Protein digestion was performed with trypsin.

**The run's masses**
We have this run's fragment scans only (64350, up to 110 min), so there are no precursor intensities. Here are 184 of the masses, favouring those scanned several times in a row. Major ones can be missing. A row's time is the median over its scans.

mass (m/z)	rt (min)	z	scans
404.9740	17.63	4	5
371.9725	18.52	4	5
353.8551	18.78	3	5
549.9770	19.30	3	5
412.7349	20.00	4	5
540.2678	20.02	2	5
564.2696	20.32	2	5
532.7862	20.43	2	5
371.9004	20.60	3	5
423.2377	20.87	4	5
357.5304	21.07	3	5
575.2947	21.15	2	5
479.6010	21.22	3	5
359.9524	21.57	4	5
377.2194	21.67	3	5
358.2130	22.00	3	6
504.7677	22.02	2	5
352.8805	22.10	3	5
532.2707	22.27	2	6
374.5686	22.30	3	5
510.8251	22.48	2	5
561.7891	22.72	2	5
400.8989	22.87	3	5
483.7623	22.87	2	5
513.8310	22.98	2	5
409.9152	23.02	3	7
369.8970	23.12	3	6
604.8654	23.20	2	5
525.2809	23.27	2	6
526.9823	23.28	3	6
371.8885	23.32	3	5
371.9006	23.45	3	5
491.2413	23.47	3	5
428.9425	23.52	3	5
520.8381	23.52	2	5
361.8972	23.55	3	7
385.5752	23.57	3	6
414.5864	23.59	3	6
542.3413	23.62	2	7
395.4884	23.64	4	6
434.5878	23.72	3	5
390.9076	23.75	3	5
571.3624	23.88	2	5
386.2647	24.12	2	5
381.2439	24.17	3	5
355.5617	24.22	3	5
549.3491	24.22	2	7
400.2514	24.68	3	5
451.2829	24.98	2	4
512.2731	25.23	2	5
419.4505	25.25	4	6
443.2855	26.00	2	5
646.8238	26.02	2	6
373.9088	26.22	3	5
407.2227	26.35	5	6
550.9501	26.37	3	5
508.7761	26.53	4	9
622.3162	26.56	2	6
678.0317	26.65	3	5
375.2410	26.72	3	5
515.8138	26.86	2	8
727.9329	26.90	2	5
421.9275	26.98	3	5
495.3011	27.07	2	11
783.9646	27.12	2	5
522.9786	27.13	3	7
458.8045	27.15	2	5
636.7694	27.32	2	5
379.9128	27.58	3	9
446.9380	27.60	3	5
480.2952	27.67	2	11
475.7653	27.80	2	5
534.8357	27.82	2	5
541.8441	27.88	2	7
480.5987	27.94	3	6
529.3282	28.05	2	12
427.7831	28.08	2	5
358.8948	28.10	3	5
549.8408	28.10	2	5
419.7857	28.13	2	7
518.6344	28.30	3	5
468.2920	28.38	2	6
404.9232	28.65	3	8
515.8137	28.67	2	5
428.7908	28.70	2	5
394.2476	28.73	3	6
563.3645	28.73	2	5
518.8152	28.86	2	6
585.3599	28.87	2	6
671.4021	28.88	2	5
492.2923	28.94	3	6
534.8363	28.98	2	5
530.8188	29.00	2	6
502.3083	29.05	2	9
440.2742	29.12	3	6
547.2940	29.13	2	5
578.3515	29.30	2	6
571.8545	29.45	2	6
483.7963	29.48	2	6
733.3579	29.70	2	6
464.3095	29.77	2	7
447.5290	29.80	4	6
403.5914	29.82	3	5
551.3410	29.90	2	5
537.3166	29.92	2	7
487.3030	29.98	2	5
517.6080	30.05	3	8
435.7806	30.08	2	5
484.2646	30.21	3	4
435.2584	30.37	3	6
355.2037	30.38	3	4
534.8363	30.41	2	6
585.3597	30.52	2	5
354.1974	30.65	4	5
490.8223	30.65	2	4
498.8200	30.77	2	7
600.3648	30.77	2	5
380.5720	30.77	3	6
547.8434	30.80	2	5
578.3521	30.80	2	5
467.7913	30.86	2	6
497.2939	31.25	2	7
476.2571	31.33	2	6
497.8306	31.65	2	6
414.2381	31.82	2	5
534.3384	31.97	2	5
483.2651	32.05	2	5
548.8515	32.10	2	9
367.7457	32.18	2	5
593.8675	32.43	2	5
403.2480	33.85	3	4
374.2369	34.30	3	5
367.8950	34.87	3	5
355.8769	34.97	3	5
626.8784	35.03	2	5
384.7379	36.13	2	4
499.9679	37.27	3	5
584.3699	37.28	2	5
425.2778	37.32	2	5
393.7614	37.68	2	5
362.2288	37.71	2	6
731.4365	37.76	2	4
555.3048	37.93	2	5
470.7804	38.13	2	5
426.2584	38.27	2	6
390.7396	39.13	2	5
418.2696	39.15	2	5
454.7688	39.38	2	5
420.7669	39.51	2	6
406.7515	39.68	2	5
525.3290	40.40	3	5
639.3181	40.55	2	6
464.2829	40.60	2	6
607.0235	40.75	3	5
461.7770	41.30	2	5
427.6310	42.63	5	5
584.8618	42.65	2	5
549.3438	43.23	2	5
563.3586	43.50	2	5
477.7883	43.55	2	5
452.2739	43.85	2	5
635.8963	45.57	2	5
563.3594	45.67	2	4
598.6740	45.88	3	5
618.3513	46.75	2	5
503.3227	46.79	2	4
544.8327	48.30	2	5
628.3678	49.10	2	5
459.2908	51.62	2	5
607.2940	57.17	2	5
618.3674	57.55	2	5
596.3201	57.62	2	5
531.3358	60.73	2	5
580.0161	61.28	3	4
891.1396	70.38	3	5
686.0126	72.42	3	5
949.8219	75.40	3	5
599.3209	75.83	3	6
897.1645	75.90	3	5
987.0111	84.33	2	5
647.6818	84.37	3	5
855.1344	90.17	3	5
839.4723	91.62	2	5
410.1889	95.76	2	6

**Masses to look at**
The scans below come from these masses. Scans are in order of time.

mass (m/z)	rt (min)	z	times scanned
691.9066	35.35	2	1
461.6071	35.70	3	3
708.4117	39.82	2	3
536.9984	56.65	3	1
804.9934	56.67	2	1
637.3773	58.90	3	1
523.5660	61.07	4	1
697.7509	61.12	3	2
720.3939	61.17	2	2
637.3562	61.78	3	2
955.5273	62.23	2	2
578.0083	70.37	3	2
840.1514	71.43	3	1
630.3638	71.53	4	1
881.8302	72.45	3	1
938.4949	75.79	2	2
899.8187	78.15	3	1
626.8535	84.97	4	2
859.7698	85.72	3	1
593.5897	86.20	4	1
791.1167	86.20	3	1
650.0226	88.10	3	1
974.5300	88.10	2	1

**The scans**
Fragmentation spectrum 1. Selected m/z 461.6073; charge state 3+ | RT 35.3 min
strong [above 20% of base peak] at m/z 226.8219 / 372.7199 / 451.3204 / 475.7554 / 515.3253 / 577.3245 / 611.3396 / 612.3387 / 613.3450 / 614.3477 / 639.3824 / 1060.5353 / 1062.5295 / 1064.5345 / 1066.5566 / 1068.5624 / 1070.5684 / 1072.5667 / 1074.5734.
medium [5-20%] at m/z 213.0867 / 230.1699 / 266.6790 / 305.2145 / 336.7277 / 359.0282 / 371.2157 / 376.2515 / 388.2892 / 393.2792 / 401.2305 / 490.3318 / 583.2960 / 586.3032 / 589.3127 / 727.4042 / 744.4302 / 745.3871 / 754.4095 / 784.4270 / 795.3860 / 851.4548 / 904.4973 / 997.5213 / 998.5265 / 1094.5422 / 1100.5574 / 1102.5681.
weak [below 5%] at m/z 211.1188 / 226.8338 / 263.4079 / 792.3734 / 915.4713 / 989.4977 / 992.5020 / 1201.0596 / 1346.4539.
Peak assignments:
- y1 +K[TMTpro], 451.3204
- y3 +GM, 639.3824
- y4 +D, 754.4095
- y5 +P, 851.4548
- b1 +[TMTpro]-A, 376.2515
- b2++ +R, 266.6790
- b4 +PD, 744.4302
- b4++, 372.7199
- b5++ +G, 401.2305
- b2-NH3, 515.3253
- b4-NH3, 727.4042
- b5-NH3, 784.4270
- b6-NH3, 915.4713
- intact tag, 305.2145
Putative peptide: [TMTpro]-ARPDGMK[TMTpro] (confidence 99%)

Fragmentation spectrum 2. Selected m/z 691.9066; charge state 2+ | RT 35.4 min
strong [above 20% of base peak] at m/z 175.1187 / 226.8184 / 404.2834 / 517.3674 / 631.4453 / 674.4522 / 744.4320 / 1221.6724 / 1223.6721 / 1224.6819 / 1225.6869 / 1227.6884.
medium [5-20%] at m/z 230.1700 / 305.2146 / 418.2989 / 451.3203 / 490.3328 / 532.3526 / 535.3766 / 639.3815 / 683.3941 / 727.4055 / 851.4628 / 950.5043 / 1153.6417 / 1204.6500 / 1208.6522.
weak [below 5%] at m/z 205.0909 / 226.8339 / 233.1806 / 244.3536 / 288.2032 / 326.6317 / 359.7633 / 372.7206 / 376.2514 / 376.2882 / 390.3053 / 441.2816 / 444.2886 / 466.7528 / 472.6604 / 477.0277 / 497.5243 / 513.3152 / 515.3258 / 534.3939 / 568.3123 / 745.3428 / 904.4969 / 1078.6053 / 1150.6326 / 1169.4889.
Same neutral mass as scan 1, at another charge and at about the same time. Shared peaks include scan 1's b1, b4, b4++, y1, y3 and y5.
Peak assignments:
- y1 +K[TMTpro], 451.3203
- y3 +GM, 639.3815
- y5 +PD, 851.4628
- b1 +[TMTpro]-A, 376.2514
- b2 +R, 532.3526
- b4 +PD, 744.4320
- b4++, 372.7206
- b6++ +GM, 466.7528
- b2-NH3, 515.3258
- b4-NH3, 727.4055
- precursor-NH3++, 683.3941
- intact tag, 305.2146
Putative peptide: [TMTpro]-ARPDGMK[TMTpro] (confidence 65%)

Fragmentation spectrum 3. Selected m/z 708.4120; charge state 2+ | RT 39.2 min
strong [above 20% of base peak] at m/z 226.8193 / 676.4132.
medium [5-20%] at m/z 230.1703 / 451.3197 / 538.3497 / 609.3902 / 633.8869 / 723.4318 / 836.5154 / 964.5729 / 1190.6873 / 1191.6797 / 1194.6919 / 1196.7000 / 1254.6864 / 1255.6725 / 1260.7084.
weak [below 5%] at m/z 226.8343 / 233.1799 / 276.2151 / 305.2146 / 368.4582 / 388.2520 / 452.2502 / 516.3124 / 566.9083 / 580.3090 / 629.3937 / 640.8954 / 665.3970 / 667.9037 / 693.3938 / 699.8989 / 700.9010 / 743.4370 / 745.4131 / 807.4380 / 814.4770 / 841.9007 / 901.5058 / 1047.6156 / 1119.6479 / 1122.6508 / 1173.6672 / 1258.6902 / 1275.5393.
Peak assignments:
- y1 +K[TMTpro], 451.3197
- y2 +S, 538.3497
- y3 +A, 609.3902
- y4 +N, 723.4318
- y5 +I, 836.5154
- y6 +Q, 964.5729
- b1 +[TMTpro]-M[Oxidation], 452.2502
- b2 +Q, 580.3090
- b3 +I, 693.3938
- b4 +N, 807.4380
- b2-CH4SO, 516.3124
- b3-CH4SO, 629.3937
- b4-CH4SO, 743.4370
- b5-CH4SO, 814.4770
- b6-CH4SO, 901.5058
- a3, 665.3970
- precursor-CH4SO++, 676.4132
- precursor-NH3++, 699.8989
- intact tag, 305.2146
Putative peptide: [TMTpro]-M[Oxidation]QINASK[TMTpro] (confidence 99%)

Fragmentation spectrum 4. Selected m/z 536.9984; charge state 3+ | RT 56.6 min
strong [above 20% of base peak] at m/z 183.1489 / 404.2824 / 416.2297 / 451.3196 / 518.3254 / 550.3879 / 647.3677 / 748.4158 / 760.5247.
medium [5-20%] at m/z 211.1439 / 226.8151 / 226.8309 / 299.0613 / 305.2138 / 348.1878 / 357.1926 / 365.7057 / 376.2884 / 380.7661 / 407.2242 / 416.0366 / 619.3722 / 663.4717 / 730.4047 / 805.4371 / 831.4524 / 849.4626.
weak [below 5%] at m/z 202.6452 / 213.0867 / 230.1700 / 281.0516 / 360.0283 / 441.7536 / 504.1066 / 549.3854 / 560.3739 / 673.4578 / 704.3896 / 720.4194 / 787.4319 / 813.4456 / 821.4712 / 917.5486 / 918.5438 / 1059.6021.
Peak assignments:
- y1 +K[TMTpro], 451.3196
- y2 +V, 550.3879
- y3 +I, 663.4717
- y4 +P, 760.5247
- y4++, 380.7661
- b1 +[TMTpro]-V, 404.2824
- b2 +N, 518.3254
- b3 +E, 647.3677
- b4 +T, 748.4158
- b5 +T, 849.4626
- b7 +PI, 1059.6021
- b4-H2O, 730.4047
- b5-H2O, 831.4524
- a1, 376.2884
- a3, 619.3722
- a4, 720.4194
- a5, 821.4712
- int PI-CO, 183.1489
- int PI, 211.1439
- intact tag, 305.2138
Putative peptide: [TMTpro]-VNETTPIVK[TMTpro] (confidence 99%)

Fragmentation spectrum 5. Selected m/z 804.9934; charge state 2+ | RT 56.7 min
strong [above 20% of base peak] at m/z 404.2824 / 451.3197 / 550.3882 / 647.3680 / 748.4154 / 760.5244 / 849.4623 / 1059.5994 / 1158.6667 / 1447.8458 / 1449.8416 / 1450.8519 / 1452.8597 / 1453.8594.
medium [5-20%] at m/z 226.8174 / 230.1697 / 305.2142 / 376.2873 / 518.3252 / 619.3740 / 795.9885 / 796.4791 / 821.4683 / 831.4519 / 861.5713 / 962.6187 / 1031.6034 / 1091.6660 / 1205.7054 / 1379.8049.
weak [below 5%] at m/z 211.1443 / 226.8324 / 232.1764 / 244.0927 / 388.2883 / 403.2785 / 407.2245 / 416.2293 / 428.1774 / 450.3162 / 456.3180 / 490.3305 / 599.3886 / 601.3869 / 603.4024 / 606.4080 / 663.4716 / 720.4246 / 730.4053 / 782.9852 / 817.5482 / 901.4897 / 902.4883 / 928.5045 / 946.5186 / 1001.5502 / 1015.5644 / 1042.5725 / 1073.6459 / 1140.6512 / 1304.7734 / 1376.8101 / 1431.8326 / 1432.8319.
Same neutral mass as scan 4, in a different charge state and at about the same time. The peaks in common include scan 4's b3, b4, b5, b7, y1, y2, y3 and y4.
Peak assignments:
- y1 +K[TMTpro], 451.3197
- y2 +V, 550.3882
- y3 +I, 663.4716
- y4 +P, 760.5244
- y5 +T, 861.5713
- y6 +T, 962.6187
- y7 +E, 1091.6660
- y8 +N, 1205.7054
- b1 +[TMTpro]-V, 404.2824
- b2 +N, 518.3252
- b3 +E, 647.3680
- b4 +T, 748.4154
- b5 +T, 849.4623
- b6 +P, 946.5186
- b7 +I, 1059.5994
- b8 +V, 1158.6667
- y7-H2O, 1073.6459
- b4-H2O, 730.4053
- b5-H2O, 831.4519
- b6-H2O, 928.5045
- b7-NH3, 1042.5725
- b8-H2O, 1140.6512
- a1, 376.2873
- a2, 490.3305
- a3, 619.3740
- a4, 720.4246
- a5, 821.4683
- a7, 1031.6034
- precursor-H2O++, 795.9885
- precursor-NH3++, 796.4791
- int PI, 211.1443
- int NE, 244.0927
- intact tag, 305.2142
Putative peptide: [TMTpro]-VNETTPIVK[TMTpro] (confidence 99%)

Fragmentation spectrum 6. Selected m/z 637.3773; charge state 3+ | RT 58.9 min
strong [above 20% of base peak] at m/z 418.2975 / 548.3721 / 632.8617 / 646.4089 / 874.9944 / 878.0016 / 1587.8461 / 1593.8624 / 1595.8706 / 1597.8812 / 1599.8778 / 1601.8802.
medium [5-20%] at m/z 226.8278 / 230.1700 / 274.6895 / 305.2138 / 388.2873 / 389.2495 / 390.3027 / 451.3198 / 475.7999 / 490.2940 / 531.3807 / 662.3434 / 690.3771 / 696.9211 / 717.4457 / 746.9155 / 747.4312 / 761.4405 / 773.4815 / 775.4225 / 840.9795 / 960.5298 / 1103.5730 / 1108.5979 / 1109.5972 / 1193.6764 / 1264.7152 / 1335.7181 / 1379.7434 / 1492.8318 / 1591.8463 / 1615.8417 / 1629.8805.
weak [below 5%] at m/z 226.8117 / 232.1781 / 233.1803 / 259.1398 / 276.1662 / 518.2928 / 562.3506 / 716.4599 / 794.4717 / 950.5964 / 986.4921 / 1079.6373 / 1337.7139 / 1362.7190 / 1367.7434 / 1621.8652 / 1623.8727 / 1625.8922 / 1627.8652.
Peak assignments:
- y2 +TR, 276.1662
- y3 +L, 389.2495
- y4 +E, 518.2928
- y5 +K[TMTpro], 950.5964
- y5++, 475.7999
- y6 +E, 1079.6373
- y7 +N, 1193.6764
- y8 +A, 1264.7152
- y8++, 632.8617
- y9 +D, 1379.7434
- y9++, 690.3771
- y10 +I, 1492.8318
- y10++, 746.9155
- b1 +[TMTpro]-L, 418.2975
- b2 +I, 531.3807
- b3 +D, 646.4089
- b4 +A, 717.4457
- b6 +NE, 960.5298
- b7++ +K[TMTpro], 696.9211
- b8++ +E, 761.4405
- y2-NH3, 259.1398
- y9-NH3, 1362.7190
- a1, 390.3027
- int ANEK[TMTpro], 747.4312
- intact tag, 305.2138
Putative peptide: [TMTpro]-LIDANEK[TMTpro]ELTR (confidence 99%)

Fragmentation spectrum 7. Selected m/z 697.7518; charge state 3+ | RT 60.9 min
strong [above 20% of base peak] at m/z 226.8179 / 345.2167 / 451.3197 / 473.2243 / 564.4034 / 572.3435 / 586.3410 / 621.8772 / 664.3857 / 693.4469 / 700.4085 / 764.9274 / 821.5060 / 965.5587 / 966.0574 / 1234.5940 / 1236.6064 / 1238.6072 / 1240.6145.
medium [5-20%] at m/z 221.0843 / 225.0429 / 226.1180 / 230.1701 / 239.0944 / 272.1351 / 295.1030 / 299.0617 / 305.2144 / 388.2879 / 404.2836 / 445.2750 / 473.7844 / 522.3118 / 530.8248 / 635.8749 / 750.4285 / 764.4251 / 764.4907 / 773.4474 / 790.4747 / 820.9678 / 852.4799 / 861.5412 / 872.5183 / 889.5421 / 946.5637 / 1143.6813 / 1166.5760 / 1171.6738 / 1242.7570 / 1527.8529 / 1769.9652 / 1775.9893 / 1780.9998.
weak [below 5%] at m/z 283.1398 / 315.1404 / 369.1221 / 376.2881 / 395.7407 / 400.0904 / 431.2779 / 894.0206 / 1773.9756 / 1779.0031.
Peak assignments:
- y1 +K[TMTpro], 451.3197
- y2 +L, 564.4034
- y3 +E, 693.4469
- y4 +A, 764.4907
- y5 +G, 821.5060
- b3++ +[TMTpro]-RID, 345.2167
- b4 +T, 790.4747
- b4++, 395.7407
- b5 +V, 889.5421
- b5++, 445.2750
- b6 +G, 946.5637
- b6++, 473.7844
- b7++ +P, 522.3118
- b8 +Q, 1171.6738
- b8++, 586.3410
- b9++ +V, 635.8749
- b10++ +G, 664.3857
- b12 +AE, 1527.8529
- b12++, 764.4251
- b13++ +L, 820.9678
- y12-H2O++, 750.4285
- b4-NH3, 773.4474
- b5-NH3, 872.5183
- a5, 861.5412
- a8, 1143.6813
- int PQ, 226.1180
- int GPQ, 283.1398
- intact tag, 305.2144
- b12++ isotope, 764.9274
Putative peptide: [TMTpro]-RIDTVGPQVGAELK[TMTpro] (confidence 99%)

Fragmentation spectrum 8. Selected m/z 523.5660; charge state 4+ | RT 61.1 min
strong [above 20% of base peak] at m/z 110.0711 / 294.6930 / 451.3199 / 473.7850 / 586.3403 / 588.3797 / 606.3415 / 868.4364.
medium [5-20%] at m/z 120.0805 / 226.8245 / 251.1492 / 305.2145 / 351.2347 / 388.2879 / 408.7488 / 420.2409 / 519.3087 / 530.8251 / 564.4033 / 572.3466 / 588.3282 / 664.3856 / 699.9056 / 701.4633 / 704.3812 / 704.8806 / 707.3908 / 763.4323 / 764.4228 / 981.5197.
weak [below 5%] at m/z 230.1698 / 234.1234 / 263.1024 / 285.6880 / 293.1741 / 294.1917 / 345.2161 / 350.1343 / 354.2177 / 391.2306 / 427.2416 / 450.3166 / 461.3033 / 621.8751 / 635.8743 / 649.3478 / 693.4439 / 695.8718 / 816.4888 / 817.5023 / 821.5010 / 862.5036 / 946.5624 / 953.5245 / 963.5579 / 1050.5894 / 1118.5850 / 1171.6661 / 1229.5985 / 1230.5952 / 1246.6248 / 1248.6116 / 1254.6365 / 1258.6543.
The same neutral mass as scan 7, at another charge and at about the same time. Shared peaks include scan 7's b8++, b9++, b10++, b12++, y1, y2, y3 and y5.
Peak assignments:
- y1 +K[TMTpro], 451.3199
- y2 +L, 564.4033
- y3 +E, 693.4439
- y5 +GA, 821.5010
- b3++ +[TMTpro]-RID, 345.2161
- b6 +TVG, 946.5624
- b6++, 473.7850
- b8 +PQ, 1171.6661
- b8++, 586.3403
- b9++ +V, 635.8743
- b10++ +G, 664.3856
- b11++ +A, 699.9056
- b12++ +E, 764.4228
- precursor-NH3++++, 519.3087
- intact tag, 305.2145
Putative peptide: [TMTpro]-RIDTVGPQVGAELK[TMTpro] (confidence 99%)
Likely co-fragmented peptide: [TMTpro]-DVSFDLHK[TMTpro], charge 3, m/z 523.64; its peaks: y2 588.3797, b3 606.3415, y3 701.4633, y4 816.4888, b5 868.4364, y5 963.5579, b6 981.5197, y6 1050.5894, b7 1118.5850

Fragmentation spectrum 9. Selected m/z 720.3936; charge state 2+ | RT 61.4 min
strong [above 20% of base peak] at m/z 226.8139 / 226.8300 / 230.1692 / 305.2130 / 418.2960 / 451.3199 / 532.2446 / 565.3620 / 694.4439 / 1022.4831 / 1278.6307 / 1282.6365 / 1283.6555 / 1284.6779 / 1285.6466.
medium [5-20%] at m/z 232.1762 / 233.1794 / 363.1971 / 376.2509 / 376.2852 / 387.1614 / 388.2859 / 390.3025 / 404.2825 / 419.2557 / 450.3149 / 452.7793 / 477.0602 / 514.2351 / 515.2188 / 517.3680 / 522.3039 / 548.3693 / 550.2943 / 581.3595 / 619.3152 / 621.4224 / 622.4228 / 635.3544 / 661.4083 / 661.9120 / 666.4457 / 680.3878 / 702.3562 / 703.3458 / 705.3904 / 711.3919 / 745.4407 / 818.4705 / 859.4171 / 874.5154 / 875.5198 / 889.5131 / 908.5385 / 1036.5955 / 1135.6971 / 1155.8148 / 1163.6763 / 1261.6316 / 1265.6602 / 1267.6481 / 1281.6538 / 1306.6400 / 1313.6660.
Peak assignments:
- y4, 532.2446
- y7 +LVD, 859.4171
- y8 +Y, 1022.4831
- b1 +[TMTpro]-I, 418.2960
- b2 +Y, 581.3595
- b3 +L, 694.4439
- b5 +VD, 908.5385
- b6 +Q, 1036.5955
- b8 +ND, 1265.6602
- y3-NH3, 387.1614
- y4-H2O, 514.2351
- y4-NH3, 515.2188
- a1, 390.3025
- a3, 666.4457
- precursor-H2O++, 711.3919
- intact tag, 305.2130
Putative peptide: [TMTpro]-IYLVDQNDR (confidence 99%)

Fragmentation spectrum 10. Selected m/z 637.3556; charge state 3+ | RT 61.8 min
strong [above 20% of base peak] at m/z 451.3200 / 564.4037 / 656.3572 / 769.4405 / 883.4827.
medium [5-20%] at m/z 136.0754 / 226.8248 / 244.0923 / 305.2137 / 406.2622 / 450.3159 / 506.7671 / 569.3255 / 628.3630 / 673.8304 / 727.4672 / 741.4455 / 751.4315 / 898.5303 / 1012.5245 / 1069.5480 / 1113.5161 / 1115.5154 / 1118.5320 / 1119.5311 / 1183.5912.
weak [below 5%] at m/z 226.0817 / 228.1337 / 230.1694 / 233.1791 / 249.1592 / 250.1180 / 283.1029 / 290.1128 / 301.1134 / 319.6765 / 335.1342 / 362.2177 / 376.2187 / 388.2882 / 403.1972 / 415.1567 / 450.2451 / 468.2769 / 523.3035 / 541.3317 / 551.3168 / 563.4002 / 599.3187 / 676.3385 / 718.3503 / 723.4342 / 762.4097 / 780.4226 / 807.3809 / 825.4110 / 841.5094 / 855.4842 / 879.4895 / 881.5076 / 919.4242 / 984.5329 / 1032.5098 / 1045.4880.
Peak assignments:
- y1 +K[TMTpro], 451.3200
- y2 +I, 564.4037
- y3 +Y, 727.4672
- y4 +N, 841.5094
- y5 +G, 898.5303
- b1 +[TMTpro]-T, 406.2622
- b2 +Y, 569.3255
- b3 +S, 656.3572
- b4 +I, 769.4405
- b5 +N, 883.4827
- b6 +E, 1012.5245
- b7 +G, 1069.5480
- b8 +N, 1183.5912
- y5-NH3, 881.5076
- b2-H2O, 551.3168
- b4-H2O, 751.4315
- a2, 541.3317
- a3, 628.3630
- a4, 741.4455
- a5, 855.4842
- a6, 984.5329
- int NE-H2O, 226.0817
- int IN, 228.1337
- int NE, 244.0923
- int NEG-H2O, 283.1029
- int NEG, 301.1134
- int GNY, 335.1342
- int NEGN, 415.1567
- Imm-Y, 136.0754
- intact tag, 305.2137
Putative peptide: [TMTpro]-TYSINEGNYIK[TMTpro] (confidence 99%)
Likely co-fragmented peptide: [TMTpro]-YMPEFAGR, charge 2, m/z 637.83; its peaks: y4 450.2451, b2 599.3187, y6 676.3385, y7 807.3809, b4 825.4110

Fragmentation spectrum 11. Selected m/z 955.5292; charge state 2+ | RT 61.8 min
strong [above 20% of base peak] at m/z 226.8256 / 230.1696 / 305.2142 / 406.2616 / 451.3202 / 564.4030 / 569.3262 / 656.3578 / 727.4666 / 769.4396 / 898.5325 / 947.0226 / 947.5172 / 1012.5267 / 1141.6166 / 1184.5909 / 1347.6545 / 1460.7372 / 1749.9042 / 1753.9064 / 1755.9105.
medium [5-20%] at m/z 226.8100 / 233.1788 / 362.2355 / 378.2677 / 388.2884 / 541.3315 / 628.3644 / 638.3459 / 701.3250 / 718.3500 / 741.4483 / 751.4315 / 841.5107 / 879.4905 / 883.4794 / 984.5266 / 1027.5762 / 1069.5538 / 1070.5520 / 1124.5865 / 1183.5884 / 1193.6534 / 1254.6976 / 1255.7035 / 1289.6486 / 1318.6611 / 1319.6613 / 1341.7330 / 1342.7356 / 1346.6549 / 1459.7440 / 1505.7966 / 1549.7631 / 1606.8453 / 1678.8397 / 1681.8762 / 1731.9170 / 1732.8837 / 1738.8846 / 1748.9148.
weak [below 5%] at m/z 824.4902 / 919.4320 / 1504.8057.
Same neutral mass as scan 10, in a different charge state and at about the same time. Shared peaks include scan 10's b6, b7, b8, y1, y2, y3, y4 and y5.
Peak assignments:
- y1 +K[TMTpro], 451.3202
- y2 +I, 564.4030
- y3 +Y, 727.4666
- y4 +N, 841.5107
- y5 +G, 898.5325
- y6 +E, 1027.5762
- y7 +N, 1141.6166
- y8 +I, 1254.6976
- y9 +S, 1341.7330
- y10 +Y, 1504.8057
- b1 +[TMTpro]-T, 406.2616
- b2 +Y, 569.3262
- b3 +S, 656.3578
- b4 +I, 769.4396
- b5 +N, 883.4794
- b6 +E, 1012.5267
- b7 +G, 1069.5538
- b8 +N, 1183.5884
- b9 +Y, 1346.6549
- b10 +I, 1459.7440
- y4-NH3, 824.4902
- y7-NH3, 1124.5865
- b3-H2O, 638.3459
- b4-H2O, 751.4315
- a1, 378.2677
- a2, 541.3315
- a3, 628.3644
- a4, 741.4483
- a6, 984.5266
- a9, 1318.6611
- precursor-NH3++, 947.0226
- intact tag, 305.2142
- precursor-NH3++ isotope, 947.5172
- b7 isotope, 1070.5520
- b8 isotope, 1184.5909
- a9 isotope, 1319.6613
- b9 isotope, 1347.6545
- b10 isotope, 1460.7372
Putative peptide: [TMTpro]-TYSINEGNYIK[TMTpro] (confidence 99%)

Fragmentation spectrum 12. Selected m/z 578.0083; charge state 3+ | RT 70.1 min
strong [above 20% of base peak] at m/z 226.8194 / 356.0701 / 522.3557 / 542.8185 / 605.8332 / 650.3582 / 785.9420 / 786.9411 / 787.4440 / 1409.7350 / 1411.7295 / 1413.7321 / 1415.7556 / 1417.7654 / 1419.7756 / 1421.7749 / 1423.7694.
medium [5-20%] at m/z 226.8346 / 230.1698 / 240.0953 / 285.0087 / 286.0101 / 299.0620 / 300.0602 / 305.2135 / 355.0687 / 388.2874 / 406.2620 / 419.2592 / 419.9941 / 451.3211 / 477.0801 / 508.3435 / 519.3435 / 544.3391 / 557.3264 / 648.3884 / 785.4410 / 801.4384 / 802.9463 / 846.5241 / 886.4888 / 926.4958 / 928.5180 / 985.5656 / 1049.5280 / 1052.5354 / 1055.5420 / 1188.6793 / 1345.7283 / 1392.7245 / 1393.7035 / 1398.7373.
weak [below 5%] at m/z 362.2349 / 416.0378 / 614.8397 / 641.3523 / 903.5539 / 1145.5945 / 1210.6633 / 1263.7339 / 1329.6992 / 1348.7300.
Peak assignments:
- y1 +K[TMTpro], 451.3211
- y2 +A, 522.3557
- y6, 886.4888
- y7 +V, 985.5656
- y8++ +V, 542.8185
- b1 +[TMTpro]-T, 406.2620
- b2 +I, 519.3435
- b3 +E, 648.3884
- b5 +VV, 846.5241
- b6 +G, 903.5539
- b9 +IGD[Cation:Na], 1210.6633
- y3-H2O, 641.3523
- intact tag, 305.2135
Putative peptide: [TMTpro]-TIEVVGIGDAK[TMTpro] + a sodium ion in place of a proton (+21.982 Da) (site open) (confidence 40%)

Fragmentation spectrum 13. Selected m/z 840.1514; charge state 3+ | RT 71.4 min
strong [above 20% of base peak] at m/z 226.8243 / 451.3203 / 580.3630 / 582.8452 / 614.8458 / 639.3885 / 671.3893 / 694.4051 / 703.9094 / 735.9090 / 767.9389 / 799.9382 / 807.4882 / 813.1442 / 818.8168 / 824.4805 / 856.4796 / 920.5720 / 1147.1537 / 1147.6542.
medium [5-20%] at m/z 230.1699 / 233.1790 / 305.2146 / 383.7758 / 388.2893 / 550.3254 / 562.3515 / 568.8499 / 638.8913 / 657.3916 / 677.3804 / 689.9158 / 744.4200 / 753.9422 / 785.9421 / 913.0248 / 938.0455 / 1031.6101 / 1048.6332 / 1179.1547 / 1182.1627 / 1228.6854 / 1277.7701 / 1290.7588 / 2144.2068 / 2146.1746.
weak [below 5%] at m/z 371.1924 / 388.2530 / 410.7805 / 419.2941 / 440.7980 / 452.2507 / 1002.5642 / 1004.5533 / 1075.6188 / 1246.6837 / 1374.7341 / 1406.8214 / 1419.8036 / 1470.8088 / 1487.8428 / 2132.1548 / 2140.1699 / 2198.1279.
Peak assignments:
- y1 +K[TMTpro], 451.3203
- y2 +E, 580.3630
- y3 +N, 694.4051
- y4 +I, 807.4882
- y5 +L, 920.5720
- y6 +Q, 1048.6332
- y8 +LE, 1290.7588
- y9 +E, 1419.8036
- b1 +[TMTpro]-M[Oxidation], 452.2507
- b4++ +K[TMTpro]NT, 550.3254
- b5 +E, 1228.6854
- b5++, 614.8458
- b6++ +L, 671.3893
- b7 +E, 1470.8088
- b7++, 735.9090
- b8++ +Q, 799.9382
- b9++ +L, 856.4796
- b10++ +I, 913.0248
- y2-H2O, 562.3515
- y3-NH3, 677.3804
- y6-NH3, 1031.6101
- b6-CH4SO, 1277.7701
- b7-CH4SO, 1406.8214
- precursor-CH4SO+++, 818.8168
- int LEQ, 371.1924
- intact tag, 305.2146
Putative peptide: [TMTpro]-M[Oxidation]K[TMTpro]NTELEQLINEK[TMTpro] (confidence 99%)

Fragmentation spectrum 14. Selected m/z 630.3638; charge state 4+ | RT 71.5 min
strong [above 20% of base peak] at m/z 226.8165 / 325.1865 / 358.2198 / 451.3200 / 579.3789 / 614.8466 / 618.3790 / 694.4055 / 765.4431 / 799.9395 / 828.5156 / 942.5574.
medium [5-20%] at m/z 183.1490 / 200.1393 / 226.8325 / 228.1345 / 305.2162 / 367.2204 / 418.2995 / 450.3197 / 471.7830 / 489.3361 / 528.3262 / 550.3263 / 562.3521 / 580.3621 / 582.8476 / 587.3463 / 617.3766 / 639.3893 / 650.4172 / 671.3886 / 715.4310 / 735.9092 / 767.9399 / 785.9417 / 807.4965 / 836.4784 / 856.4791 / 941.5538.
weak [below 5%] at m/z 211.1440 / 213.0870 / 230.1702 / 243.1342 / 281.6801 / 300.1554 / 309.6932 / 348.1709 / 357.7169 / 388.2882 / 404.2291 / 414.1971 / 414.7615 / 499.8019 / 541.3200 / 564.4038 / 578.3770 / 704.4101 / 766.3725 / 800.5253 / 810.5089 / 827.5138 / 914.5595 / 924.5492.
The same neutral mass as scan 13, in a different charge state and at about the same time. Recurring here: that scan's b6++, b7++, b8++, b9++, y1, y2, y3 and y4.
Peak assignments:
- y1 +K[TMTpro], 451.3200
- y2 +E, 580.3621
- y3 +N, 694.4055
- y4 +I, 807.4965
- b3++ +[TMTpro]-M[Oxidation]K[TMTpro]N, 499.8019
- b4++ +T, 550.3263
- b5++ +E, 614.8466
- b6++ +L, 671.3886
- b7++ +E, 735.9092
- b8++ +Q, 799.9395
- b9++ +L, 856.4791
- y2-H2O, 562.3521
- y2-H2O++, 281.6801
- b4-H2O++, 541.3200
- intact tag, 305.2162
Putative peptide: [TMTpro]-M[Oxidation]K[TMTpro]NTELEQLINEK[TMTpro] (confidence 99%)
Likely co-fragmented peptide: [TMTpro]-LAEPINLADAQK[TMTpro], charge 3, m/z 631.04; its peaks: b2 489.3361, y2 579.3789, b3 618.3790, y3 650.4172, b4 715.4310, y4 765.4431, b5 828.5156, y5 836.4784, b6 942.5574

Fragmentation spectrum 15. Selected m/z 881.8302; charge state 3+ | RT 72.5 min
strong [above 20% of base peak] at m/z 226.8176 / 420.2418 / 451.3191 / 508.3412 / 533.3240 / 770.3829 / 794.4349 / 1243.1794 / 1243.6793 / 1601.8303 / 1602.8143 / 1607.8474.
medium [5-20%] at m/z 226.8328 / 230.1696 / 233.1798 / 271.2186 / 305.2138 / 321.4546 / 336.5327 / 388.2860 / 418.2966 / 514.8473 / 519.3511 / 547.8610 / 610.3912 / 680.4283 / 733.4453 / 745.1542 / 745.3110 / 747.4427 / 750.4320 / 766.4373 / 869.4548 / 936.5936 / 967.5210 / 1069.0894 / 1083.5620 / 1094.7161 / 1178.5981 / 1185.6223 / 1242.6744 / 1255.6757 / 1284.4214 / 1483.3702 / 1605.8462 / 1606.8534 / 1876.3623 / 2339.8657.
Peak assignments:
- y1 +K[TMTpro], 451.3191
- y2 +G, 508.3412
- y4++ +PK[TMTpro], 519.3511
- y5 +G, 1094.7161
- y5++, 547.8610
- y8++ +ELE, 733.4453
- b1 +[TMTpro]-L, 418.2966
- b2 +D, 533.3240
- b4 +FN, 794.4349
- b8, 1178.5981
- a4, 766.4373
- intact tag, 305.2138
Putative peptide: [TMTpro]-LDFNPATDELEGPK[TMTpro]GK[TMTpro] (confidence 99%)

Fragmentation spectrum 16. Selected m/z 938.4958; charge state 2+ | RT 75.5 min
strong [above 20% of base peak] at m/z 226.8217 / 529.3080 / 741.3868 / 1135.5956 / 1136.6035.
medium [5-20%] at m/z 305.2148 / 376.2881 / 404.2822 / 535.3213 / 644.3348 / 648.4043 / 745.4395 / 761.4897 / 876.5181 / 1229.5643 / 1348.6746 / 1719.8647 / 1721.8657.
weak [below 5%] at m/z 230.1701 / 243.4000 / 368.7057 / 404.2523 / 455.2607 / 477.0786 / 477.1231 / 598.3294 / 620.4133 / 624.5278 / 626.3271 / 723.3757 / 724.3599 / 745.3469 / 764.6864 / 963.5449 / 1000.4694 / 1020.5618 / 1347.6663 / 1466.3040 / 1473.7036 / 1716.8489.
Peak assignments:
- y5, 529.3080
- y6 +N[Deamidated], 644.3348
- y7 +P, 741.3868
- y10 +SGD, 1000.4694
- b1 +[TMTpro]-V, 404.2822
- b2 +M, 535.3213
- b3 +I, 648.4043
- b4 +L, 761.4897
- b5 +D, 876.5181
- b6 +S, 963.5449
- b7 +G, 1020.5618
- b8 +D, 1135.5956
- b10 +PN[Deamidated], 1347.6663
- y4-NH3, 455.2607
- y6-H2O, 626.3271
- y7-H2O, 723.3757
- y7-NH3, 724.3599
- a1, 376.2881
- a3, 620.4133
- intact tag, 305.2148
- b8 isotope, 1136.6035
Putative peptide: [TMTpro]-VMILDSGDPN[Deamidated]GPLSR (confidence 99%)

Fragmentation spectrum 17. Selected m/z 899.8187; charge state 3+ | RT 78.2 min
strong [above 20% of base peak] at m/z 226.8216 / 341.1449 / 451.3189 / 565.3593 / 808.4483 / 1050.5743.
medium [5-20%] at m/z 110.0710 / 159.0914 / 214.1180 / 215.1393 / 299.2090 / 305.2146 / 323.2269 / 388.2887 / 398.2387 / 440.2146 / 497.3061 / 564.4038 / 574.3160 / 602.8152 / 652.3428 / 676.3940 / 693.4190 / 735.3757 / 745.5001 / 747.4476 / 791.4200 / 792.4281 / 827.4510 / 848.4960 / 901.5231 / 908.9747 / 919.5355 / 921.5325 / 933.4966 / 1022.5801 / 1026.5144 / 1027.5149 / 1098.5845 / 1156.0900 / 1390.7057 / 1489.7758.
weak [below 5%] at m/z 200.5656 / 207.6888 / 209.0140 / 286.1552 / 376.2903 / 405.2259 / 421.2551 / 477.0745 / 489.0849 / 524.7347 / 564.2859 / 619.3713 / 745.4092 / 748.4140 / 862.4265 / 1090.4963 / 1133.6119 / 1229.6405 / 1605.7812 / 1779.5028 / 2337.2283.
Peak assignments:
- y1 +K[TMTpro], 451.3189
- y2 +N, 565.3593
- y3 +Q, 693.4190
- y4 +D, 808.4483
- y5 +I, 921.5325
- y6 +T, 1022.5801
- b3 +AAA, 214.1180
- b5 +IA, 398.2387
- b6 +V, 497.3061
- b8 +IH, 747.4476
- b9 +T, 848.4960
- b10 +A, 919.5355
- b11 +M, 1050.5743
- b12++ +P, 574.3160
- b15 +AGD, 1390.7057
- b16 +V, 1489.7758
- y3-NH3, 676.3940
- y4-NH3, 791.4200
- b10-H2O, 901.5231
- int TI, 215.1393
- int VW, 286.1552
- int PAGD, 341.1449
- int AVIH, 421.2551
- int PAGDV, 440.2146
- Imm-H, 110.0710
- Imm-W, 159.0914
- intact tag, 305.2146
Putative peptide: AAAIAVIHTAMPAGDVWTIDQNK[TMTpro] (confidence 99%)

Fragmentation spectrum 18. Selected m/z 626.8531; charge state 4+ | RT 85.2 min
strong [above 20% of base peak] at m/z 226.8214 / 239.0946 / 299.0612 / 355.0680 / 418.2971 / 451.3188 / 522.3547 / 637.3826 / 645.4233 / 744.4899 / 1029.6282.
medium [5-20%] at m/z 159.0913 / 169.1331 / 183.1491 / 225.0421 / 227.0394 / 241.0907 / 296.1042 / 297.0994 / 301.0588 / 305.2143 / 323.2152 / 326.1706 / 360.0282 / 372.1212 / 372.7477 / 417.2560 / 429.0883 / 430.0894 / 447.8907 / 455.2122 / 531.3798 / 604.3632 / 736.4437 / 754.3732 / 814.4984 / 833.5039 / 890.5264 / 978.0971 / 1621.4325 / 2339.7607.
Peak assignments:
- y1 +K[TMTpro], 451.3188
- y2 +A, 522.3547
- y3 +N[Deamidated], 637.3826
- y4 +V, 736.4437
- y5 +P, 833.5039
- y5++, 417.2560
- y6 +G, 890.5264
- b1 +[TMTpro]-I, 418.2971
- b2 +I, 531.3798
- b3 +N, 645.4233
- b4 +V, 744.4899
- b7 +VGE, 1029.6282
- int PID, 326.1706
- int EPID, 455.2122
- intact tag, 305.2143
Putative peptide: [TMTpro]-IINVVGEPIDEMGPVN[Deamidated]AK[TMTpro] (confidence 99%)

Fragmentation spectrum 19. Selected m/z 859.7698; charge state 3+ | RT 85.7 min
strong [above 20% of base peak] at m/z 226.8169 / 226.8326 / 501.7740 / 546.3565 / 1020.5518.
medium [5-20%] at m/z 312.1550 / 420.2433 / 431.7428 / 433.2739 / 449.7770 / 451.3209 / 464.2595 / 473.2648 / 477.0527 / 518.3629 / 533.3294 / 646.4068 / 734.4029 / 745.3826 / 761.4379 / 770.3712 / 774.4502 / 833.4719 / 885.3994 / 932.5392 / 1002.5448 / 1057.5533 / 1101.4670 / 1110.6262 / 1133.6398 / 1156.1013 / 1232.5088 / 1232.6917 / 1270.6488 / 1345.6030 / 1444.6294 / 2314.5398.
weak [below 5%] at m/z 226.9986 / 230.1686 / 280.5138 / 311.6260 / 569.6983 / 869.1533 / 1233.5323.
Peak assignments:
- y6, 770.3712
- y7 +D, 885.3994
- y9 +TD, 1101.4670
- y10 +M, 1232.5088
- y11 +L, 1345.6030
- b2 +[TMTpro]-LD, 533.3294
- b3 +I, 646.4068
- b4 +D, 761.4379
- b7 +TTG, 1020.5518
- b8 +L, 1133.6398
- b9 +V, 1232.6917
- b7-H2O, 1002.5448
Putative peptide: [TMTpro]-LDIDTTGLVLMTDDGQWSHR (confidence 99%)

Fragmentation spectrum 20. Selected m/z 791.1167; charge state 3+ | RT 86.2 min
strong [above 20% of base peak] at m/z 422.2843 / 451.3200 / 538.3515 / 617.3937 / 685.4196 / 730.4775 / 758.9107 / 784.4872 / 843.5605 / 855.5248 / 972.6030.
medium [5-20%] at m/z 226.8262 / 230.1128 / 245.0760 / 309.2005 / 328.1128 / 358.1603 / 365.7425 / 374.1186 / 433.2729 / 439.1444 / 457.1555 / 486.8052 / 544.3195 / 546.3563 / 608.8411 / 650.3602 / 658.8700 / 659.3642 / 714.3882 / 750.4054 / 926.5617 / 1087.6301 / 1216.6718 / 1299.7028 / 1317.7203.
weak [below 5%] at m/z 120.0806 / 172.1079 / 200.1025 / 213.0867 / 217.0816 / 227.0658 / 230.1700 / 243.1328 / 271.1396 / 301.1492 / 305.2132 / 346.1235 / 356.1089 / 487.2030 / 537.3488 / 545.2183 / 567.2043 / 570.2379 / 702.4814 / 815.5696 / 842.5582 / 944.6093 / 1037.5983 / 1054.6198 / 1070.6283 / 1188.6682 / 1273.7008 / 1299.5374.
Peak assignments:
- y1 +K[TMTpro], 451.3200
- y2 +S, 538.3515
- y3 +F, 685.4196
- y4 +V, 784.4872
- y5 +A, 855.5248
- y6 +A, 926.5617
- y7 +Q, 1054.6198
- b1 +[TMTpro]-Q, 433.2729
- b2 +L, 546.3563
- b3 +A, 617.3937
- b4 +L, 730.4775
- b5 +I, 843.5605
- b6 +E, 972.6030
- b7 +D, 1087.6301
- b8 +E, 1216.6718
- b9 +T, 1317.7203
- y7-NH3, 1037.5983
- b9-H2O, 1299.7028
- a4, 702.4814
- a5, 815.5696
- a6, 944.6093
- int QA-CO, 172.1079
- int QA, 200.1025
- int ED-CO, 217.0816
- int ED-H2O, 227.0658
- int TQ, 230.1128
- int IE, 243.1328
- int ED, 245.0760
- int QAA, 271.1396
- int TQA, 301.1492
- int DET-H2O, 328.1128
- int DET, 346.1235
- int EDE-H2O, 356.1089
- int IED, 358.1603
- int EDE, 374.1186
- int IEDE, 487.2030
- Imm-F, 120.0806
- intact tag, 305.2132
Putative peptide: [TMTpro]-QLALIEDETQAAVFSK[TMTpro] (confidence 99%)

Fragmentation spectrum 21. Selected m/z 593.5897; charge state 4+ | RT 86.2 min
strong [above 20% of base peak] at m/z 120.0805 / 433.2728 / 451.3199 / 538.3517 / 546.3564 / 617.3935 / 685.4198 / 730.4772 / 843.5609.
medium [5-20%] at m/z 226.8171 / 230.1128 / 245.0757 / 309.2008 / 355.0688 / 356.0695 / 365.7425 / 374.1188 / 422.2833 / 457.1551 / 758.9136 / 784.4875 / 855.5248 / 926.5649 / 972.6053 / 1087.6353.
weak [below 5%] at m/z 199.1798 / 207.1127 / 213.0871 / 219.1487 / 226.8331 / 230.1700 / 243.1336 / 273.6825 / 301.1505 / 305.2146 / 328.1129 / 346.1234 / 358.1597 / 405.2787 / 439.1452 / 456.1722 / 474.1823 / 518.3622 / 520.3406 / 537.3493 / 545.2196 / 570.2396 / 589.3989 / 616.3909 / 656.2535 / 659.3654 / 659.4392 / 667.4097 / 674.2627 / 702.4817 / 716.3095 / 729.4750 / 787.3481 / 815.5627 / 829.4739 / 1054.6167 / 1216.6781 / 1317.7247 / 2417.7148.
Same neutral mass as scan 20, in a different charge state and at about the same time. Shared peaks include that scan's b9, y1, y2, y3, y4, y5, y6 and y7.
Peak assignments:
- y1 +K[TMTpro], 451.3199
- y2 +S, 538.3517
- y3 +F, 685.4198
- y4 +V, 784.4875
- y5 +A, 855.5248
- y6 +A, 926.5649
- y7 +Q, 1054.6167
- b1 +[TMTpro]-Q, 433.2728
- b2 +L, 546.3564
- b3 +A, 617.3935
- b4 +L, 730.4772
- b5 +I, 843.5609
- b6 +E, 972.6053
- b7 +D, 1087.6353
- b8 +E, 1216.6781
- b9 +T, 1317.7247
- y2-H2O, 520.3406
- y3-H2O, 667.4097
- a1, 405.2787
- a2, 518.3622
- a3, 589.3989
- a4, 702.4817
- a5, 815.5627
- int TQ, 230.1128
- int IE, 243.1336
- int ED, 245.0757
- int TQA, 301.1505
- int DET-H2O, 328.1129
- int DET, 346.1234
- int IED, 358.1597
- int EDE, 374.1188
- int DETQ, 474.1823
- Imm-F, 120.0805
- intact tag, 305.2146
Putative peptide: [TMTpro]-QLALIEDETQAAVFSK[TMTpro] (confidence 99%)

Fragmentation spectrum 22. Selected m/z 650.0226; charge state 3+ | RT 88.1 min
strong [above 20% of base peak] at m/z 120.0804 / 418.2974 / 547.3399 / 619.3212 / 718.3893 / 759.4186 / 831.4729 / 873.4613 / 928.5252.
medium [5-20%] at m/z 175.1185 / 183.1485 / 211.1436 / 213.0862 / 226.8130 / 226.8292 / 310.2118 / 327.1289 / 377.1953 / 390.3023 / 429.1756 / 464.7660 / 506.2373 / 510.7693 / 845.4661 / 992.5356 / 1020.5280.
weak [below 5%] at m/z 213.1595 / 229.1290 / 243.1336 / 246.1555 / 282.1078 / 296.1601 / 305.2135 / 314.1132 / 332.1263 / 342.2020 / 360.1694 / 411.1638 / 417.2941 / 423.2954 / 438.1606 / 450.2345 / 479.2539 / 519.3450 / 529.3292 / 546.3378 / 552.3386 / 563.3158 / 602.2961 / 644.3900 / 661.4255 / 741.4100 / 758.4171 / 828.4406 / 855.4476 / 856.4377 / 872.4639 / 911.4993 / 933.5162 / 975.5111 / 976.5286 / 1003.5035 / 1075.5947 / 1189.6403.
Peak assignments:
- y1 +R, 175.1185
- y2 +A, 246.1555
- y3 +M, 377.1953
- y4 +E, 506.2373
- y5 +I, 619.3212
- y6 +V, 718.3893
- y7 +I, 831.4729
- y8 +P, 928.5252
- y8++, 464.7660
- y9 +F, 1075.5947
- y10 +N, 1189.6403
- b1 +[TMTpro]-I, 418.2974
- b2 +E, 547.3399
- b3 +P, 644.3900
- b4 +D, 759.4186
- b5 +N, 873.4613
- b6 +F, 1020.5280
- y2-NH3, 229.1290
- y3-NH3, 360.1694
- y5-NH3, 602.2961
- y8-NH3, 911.4993
- b2-H2O, 529.3292
- b4-H2O, 741.4100
- b5-H2O, 855.4476
- b5-NH3, 856.4377
- b6-NH3, 1003.5035
- a1, 390.3023
- a2, 519.3450
- a5, 845.4661
- a6, 992.5356
- int PI-CO, 183.1485
- int PI, 211.1436
- int PD, 213.0862
- int IV, 213.1595
- int IE, 243.1336
- int PIV, 310.2118
- int EMA-H2O, 314.1132
- int PDN, 327.1289
- int EMA, 332.1263
- int VIE, 342.2020
- int PIVI, 423.2954
- int PIVIE, 552.3386
- Imm-F, 120.0804
- intact tag, 305.2135
Putative peptide: [TMTpro]-IEPDNFPIVIEMAR (confidence 99%)

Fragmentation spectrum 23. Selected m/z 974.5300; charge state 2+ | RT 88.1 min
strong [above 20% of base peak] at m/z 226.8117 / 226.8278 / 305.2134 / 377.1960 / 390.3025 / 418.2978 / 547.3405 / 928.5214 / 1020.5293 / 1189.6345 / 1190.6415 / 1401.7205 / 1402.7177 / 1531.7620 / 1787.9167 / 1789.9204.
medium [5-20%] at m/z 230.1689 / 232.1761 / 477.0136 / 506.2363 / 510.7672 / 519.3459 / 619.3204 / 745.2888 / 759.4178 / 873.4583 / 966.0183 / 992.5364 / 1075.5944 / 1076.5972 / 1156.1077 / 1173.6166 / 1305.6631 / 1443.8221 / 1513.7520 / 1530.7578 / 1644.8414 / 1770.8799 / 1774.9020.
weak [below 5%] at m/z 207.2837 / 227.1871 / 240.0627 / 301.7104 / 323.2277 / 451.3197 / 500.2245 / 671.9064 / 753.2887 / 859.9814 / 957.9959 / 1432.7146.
The same neutral mass as scan 22, at another charge and at about the same time. Shared peaks include scan 22's b5, b6, y3, y4, y5, y8, y9 and y10.
Peak assignments:
- y3 +MAR, 377.1960
- y4 +E, 506.2363
- y5 +I, 619.3204
- y8 +PIV, 928.5214
- y9 +F, 1075.5944
- y10 +N, 1189.6345
- y12 +PD, 1401.7205
- y13 +E, 1530.7578
- b1 +[TMTpro]-I, 418.2978
- b2 +E, 547.3405
- b4 +PD, 759.4178
- b5 +N, 873.4583
- b6 +F, 1020.5293
- a1, 390.3025
- a2, 519.3459
- a6, 992.5364
- precursor-NH3++, 966.0183
- intact tag, 305.2134
- y9 isotope, 1076.5972
Putative peptide: [TMTpro]-IEPDNFPIVIEMAR (confidence 99%)

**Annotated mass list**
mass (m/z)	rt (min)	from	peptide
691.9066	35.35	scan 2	[TMTpro]-ARPDGMK[TMTpro] (uncertain)
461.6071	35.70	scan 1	[TMTpro]-ARPDGMK[TMTpro]
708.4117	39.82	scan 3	[TMTpro]-M[Oxidation]QINASK[TMTpro]
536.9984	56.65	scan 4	[TMTpro]-VNETTPIVK[TMTpro]
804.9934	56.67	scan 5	[TMTpro]-VNETTPIVK[TMTpro]
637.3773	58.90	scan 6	[TMTpro]-LIDANEK[TMTpro]ELTR
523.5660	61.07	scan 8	[TMTpro]-RIDTVGPQVGAELK[TMTpro]
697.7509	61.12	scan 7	[TMTpro]-RIDTVGPQVGAELK[TMTpro]
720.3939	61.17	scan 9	[TMTpro]-IYLVDQNDR
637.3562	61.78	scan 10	[TMTpro]-TYSINEGNYIK[TMTpro]
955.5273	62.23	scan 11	[TMTpro]-TYSINEGNYIK[TMTpro]
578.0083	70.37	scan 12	[TMTpro]-TIEVVGIGDAK[TMTpro], carrying a sodium ion in place of a proton (+21.982 Da) at an undetermined site (only a guess)
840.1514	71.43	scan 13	[TMTpro]-M[Oxidation]K[TMTpro]NTELEQLINEK[TMTpro]
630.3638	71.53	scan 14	[TMTpro]-M[Oxidation]K[TMTpro]NTELEQLINEK[TMTpro]
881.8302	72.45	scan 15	[TMTpro]-LDFNPATDELEGPK[TMTpro]GK[TMTpro]
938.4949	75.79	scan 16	[TMTpro]-VMILDSGDPN[Deamidated]GPLSR
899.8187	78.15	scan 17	AAAIAVIHTAMPAGDVWTIDQNK[TMTpro]
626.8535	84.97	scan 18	[TMTpro]-IINVVGEPIDEMGPVN[Deamidated]AK[TMTpro]
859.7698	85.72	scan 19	[TMTpro]-LDIDTTGLVLMTDDGQWSHR
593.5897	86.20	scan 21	[TMTpro]-QLALIEDETQAAVFSK[TMTpro]
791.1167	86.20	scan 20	[TMTpro]-QLALIEDETQAAVFSK[TMTpro]
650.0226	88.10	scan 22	[TMTpro]-IEPDNFPIVIEMAR
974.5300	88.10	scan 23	[TMTpro]-IEPDNFPIVIEMAR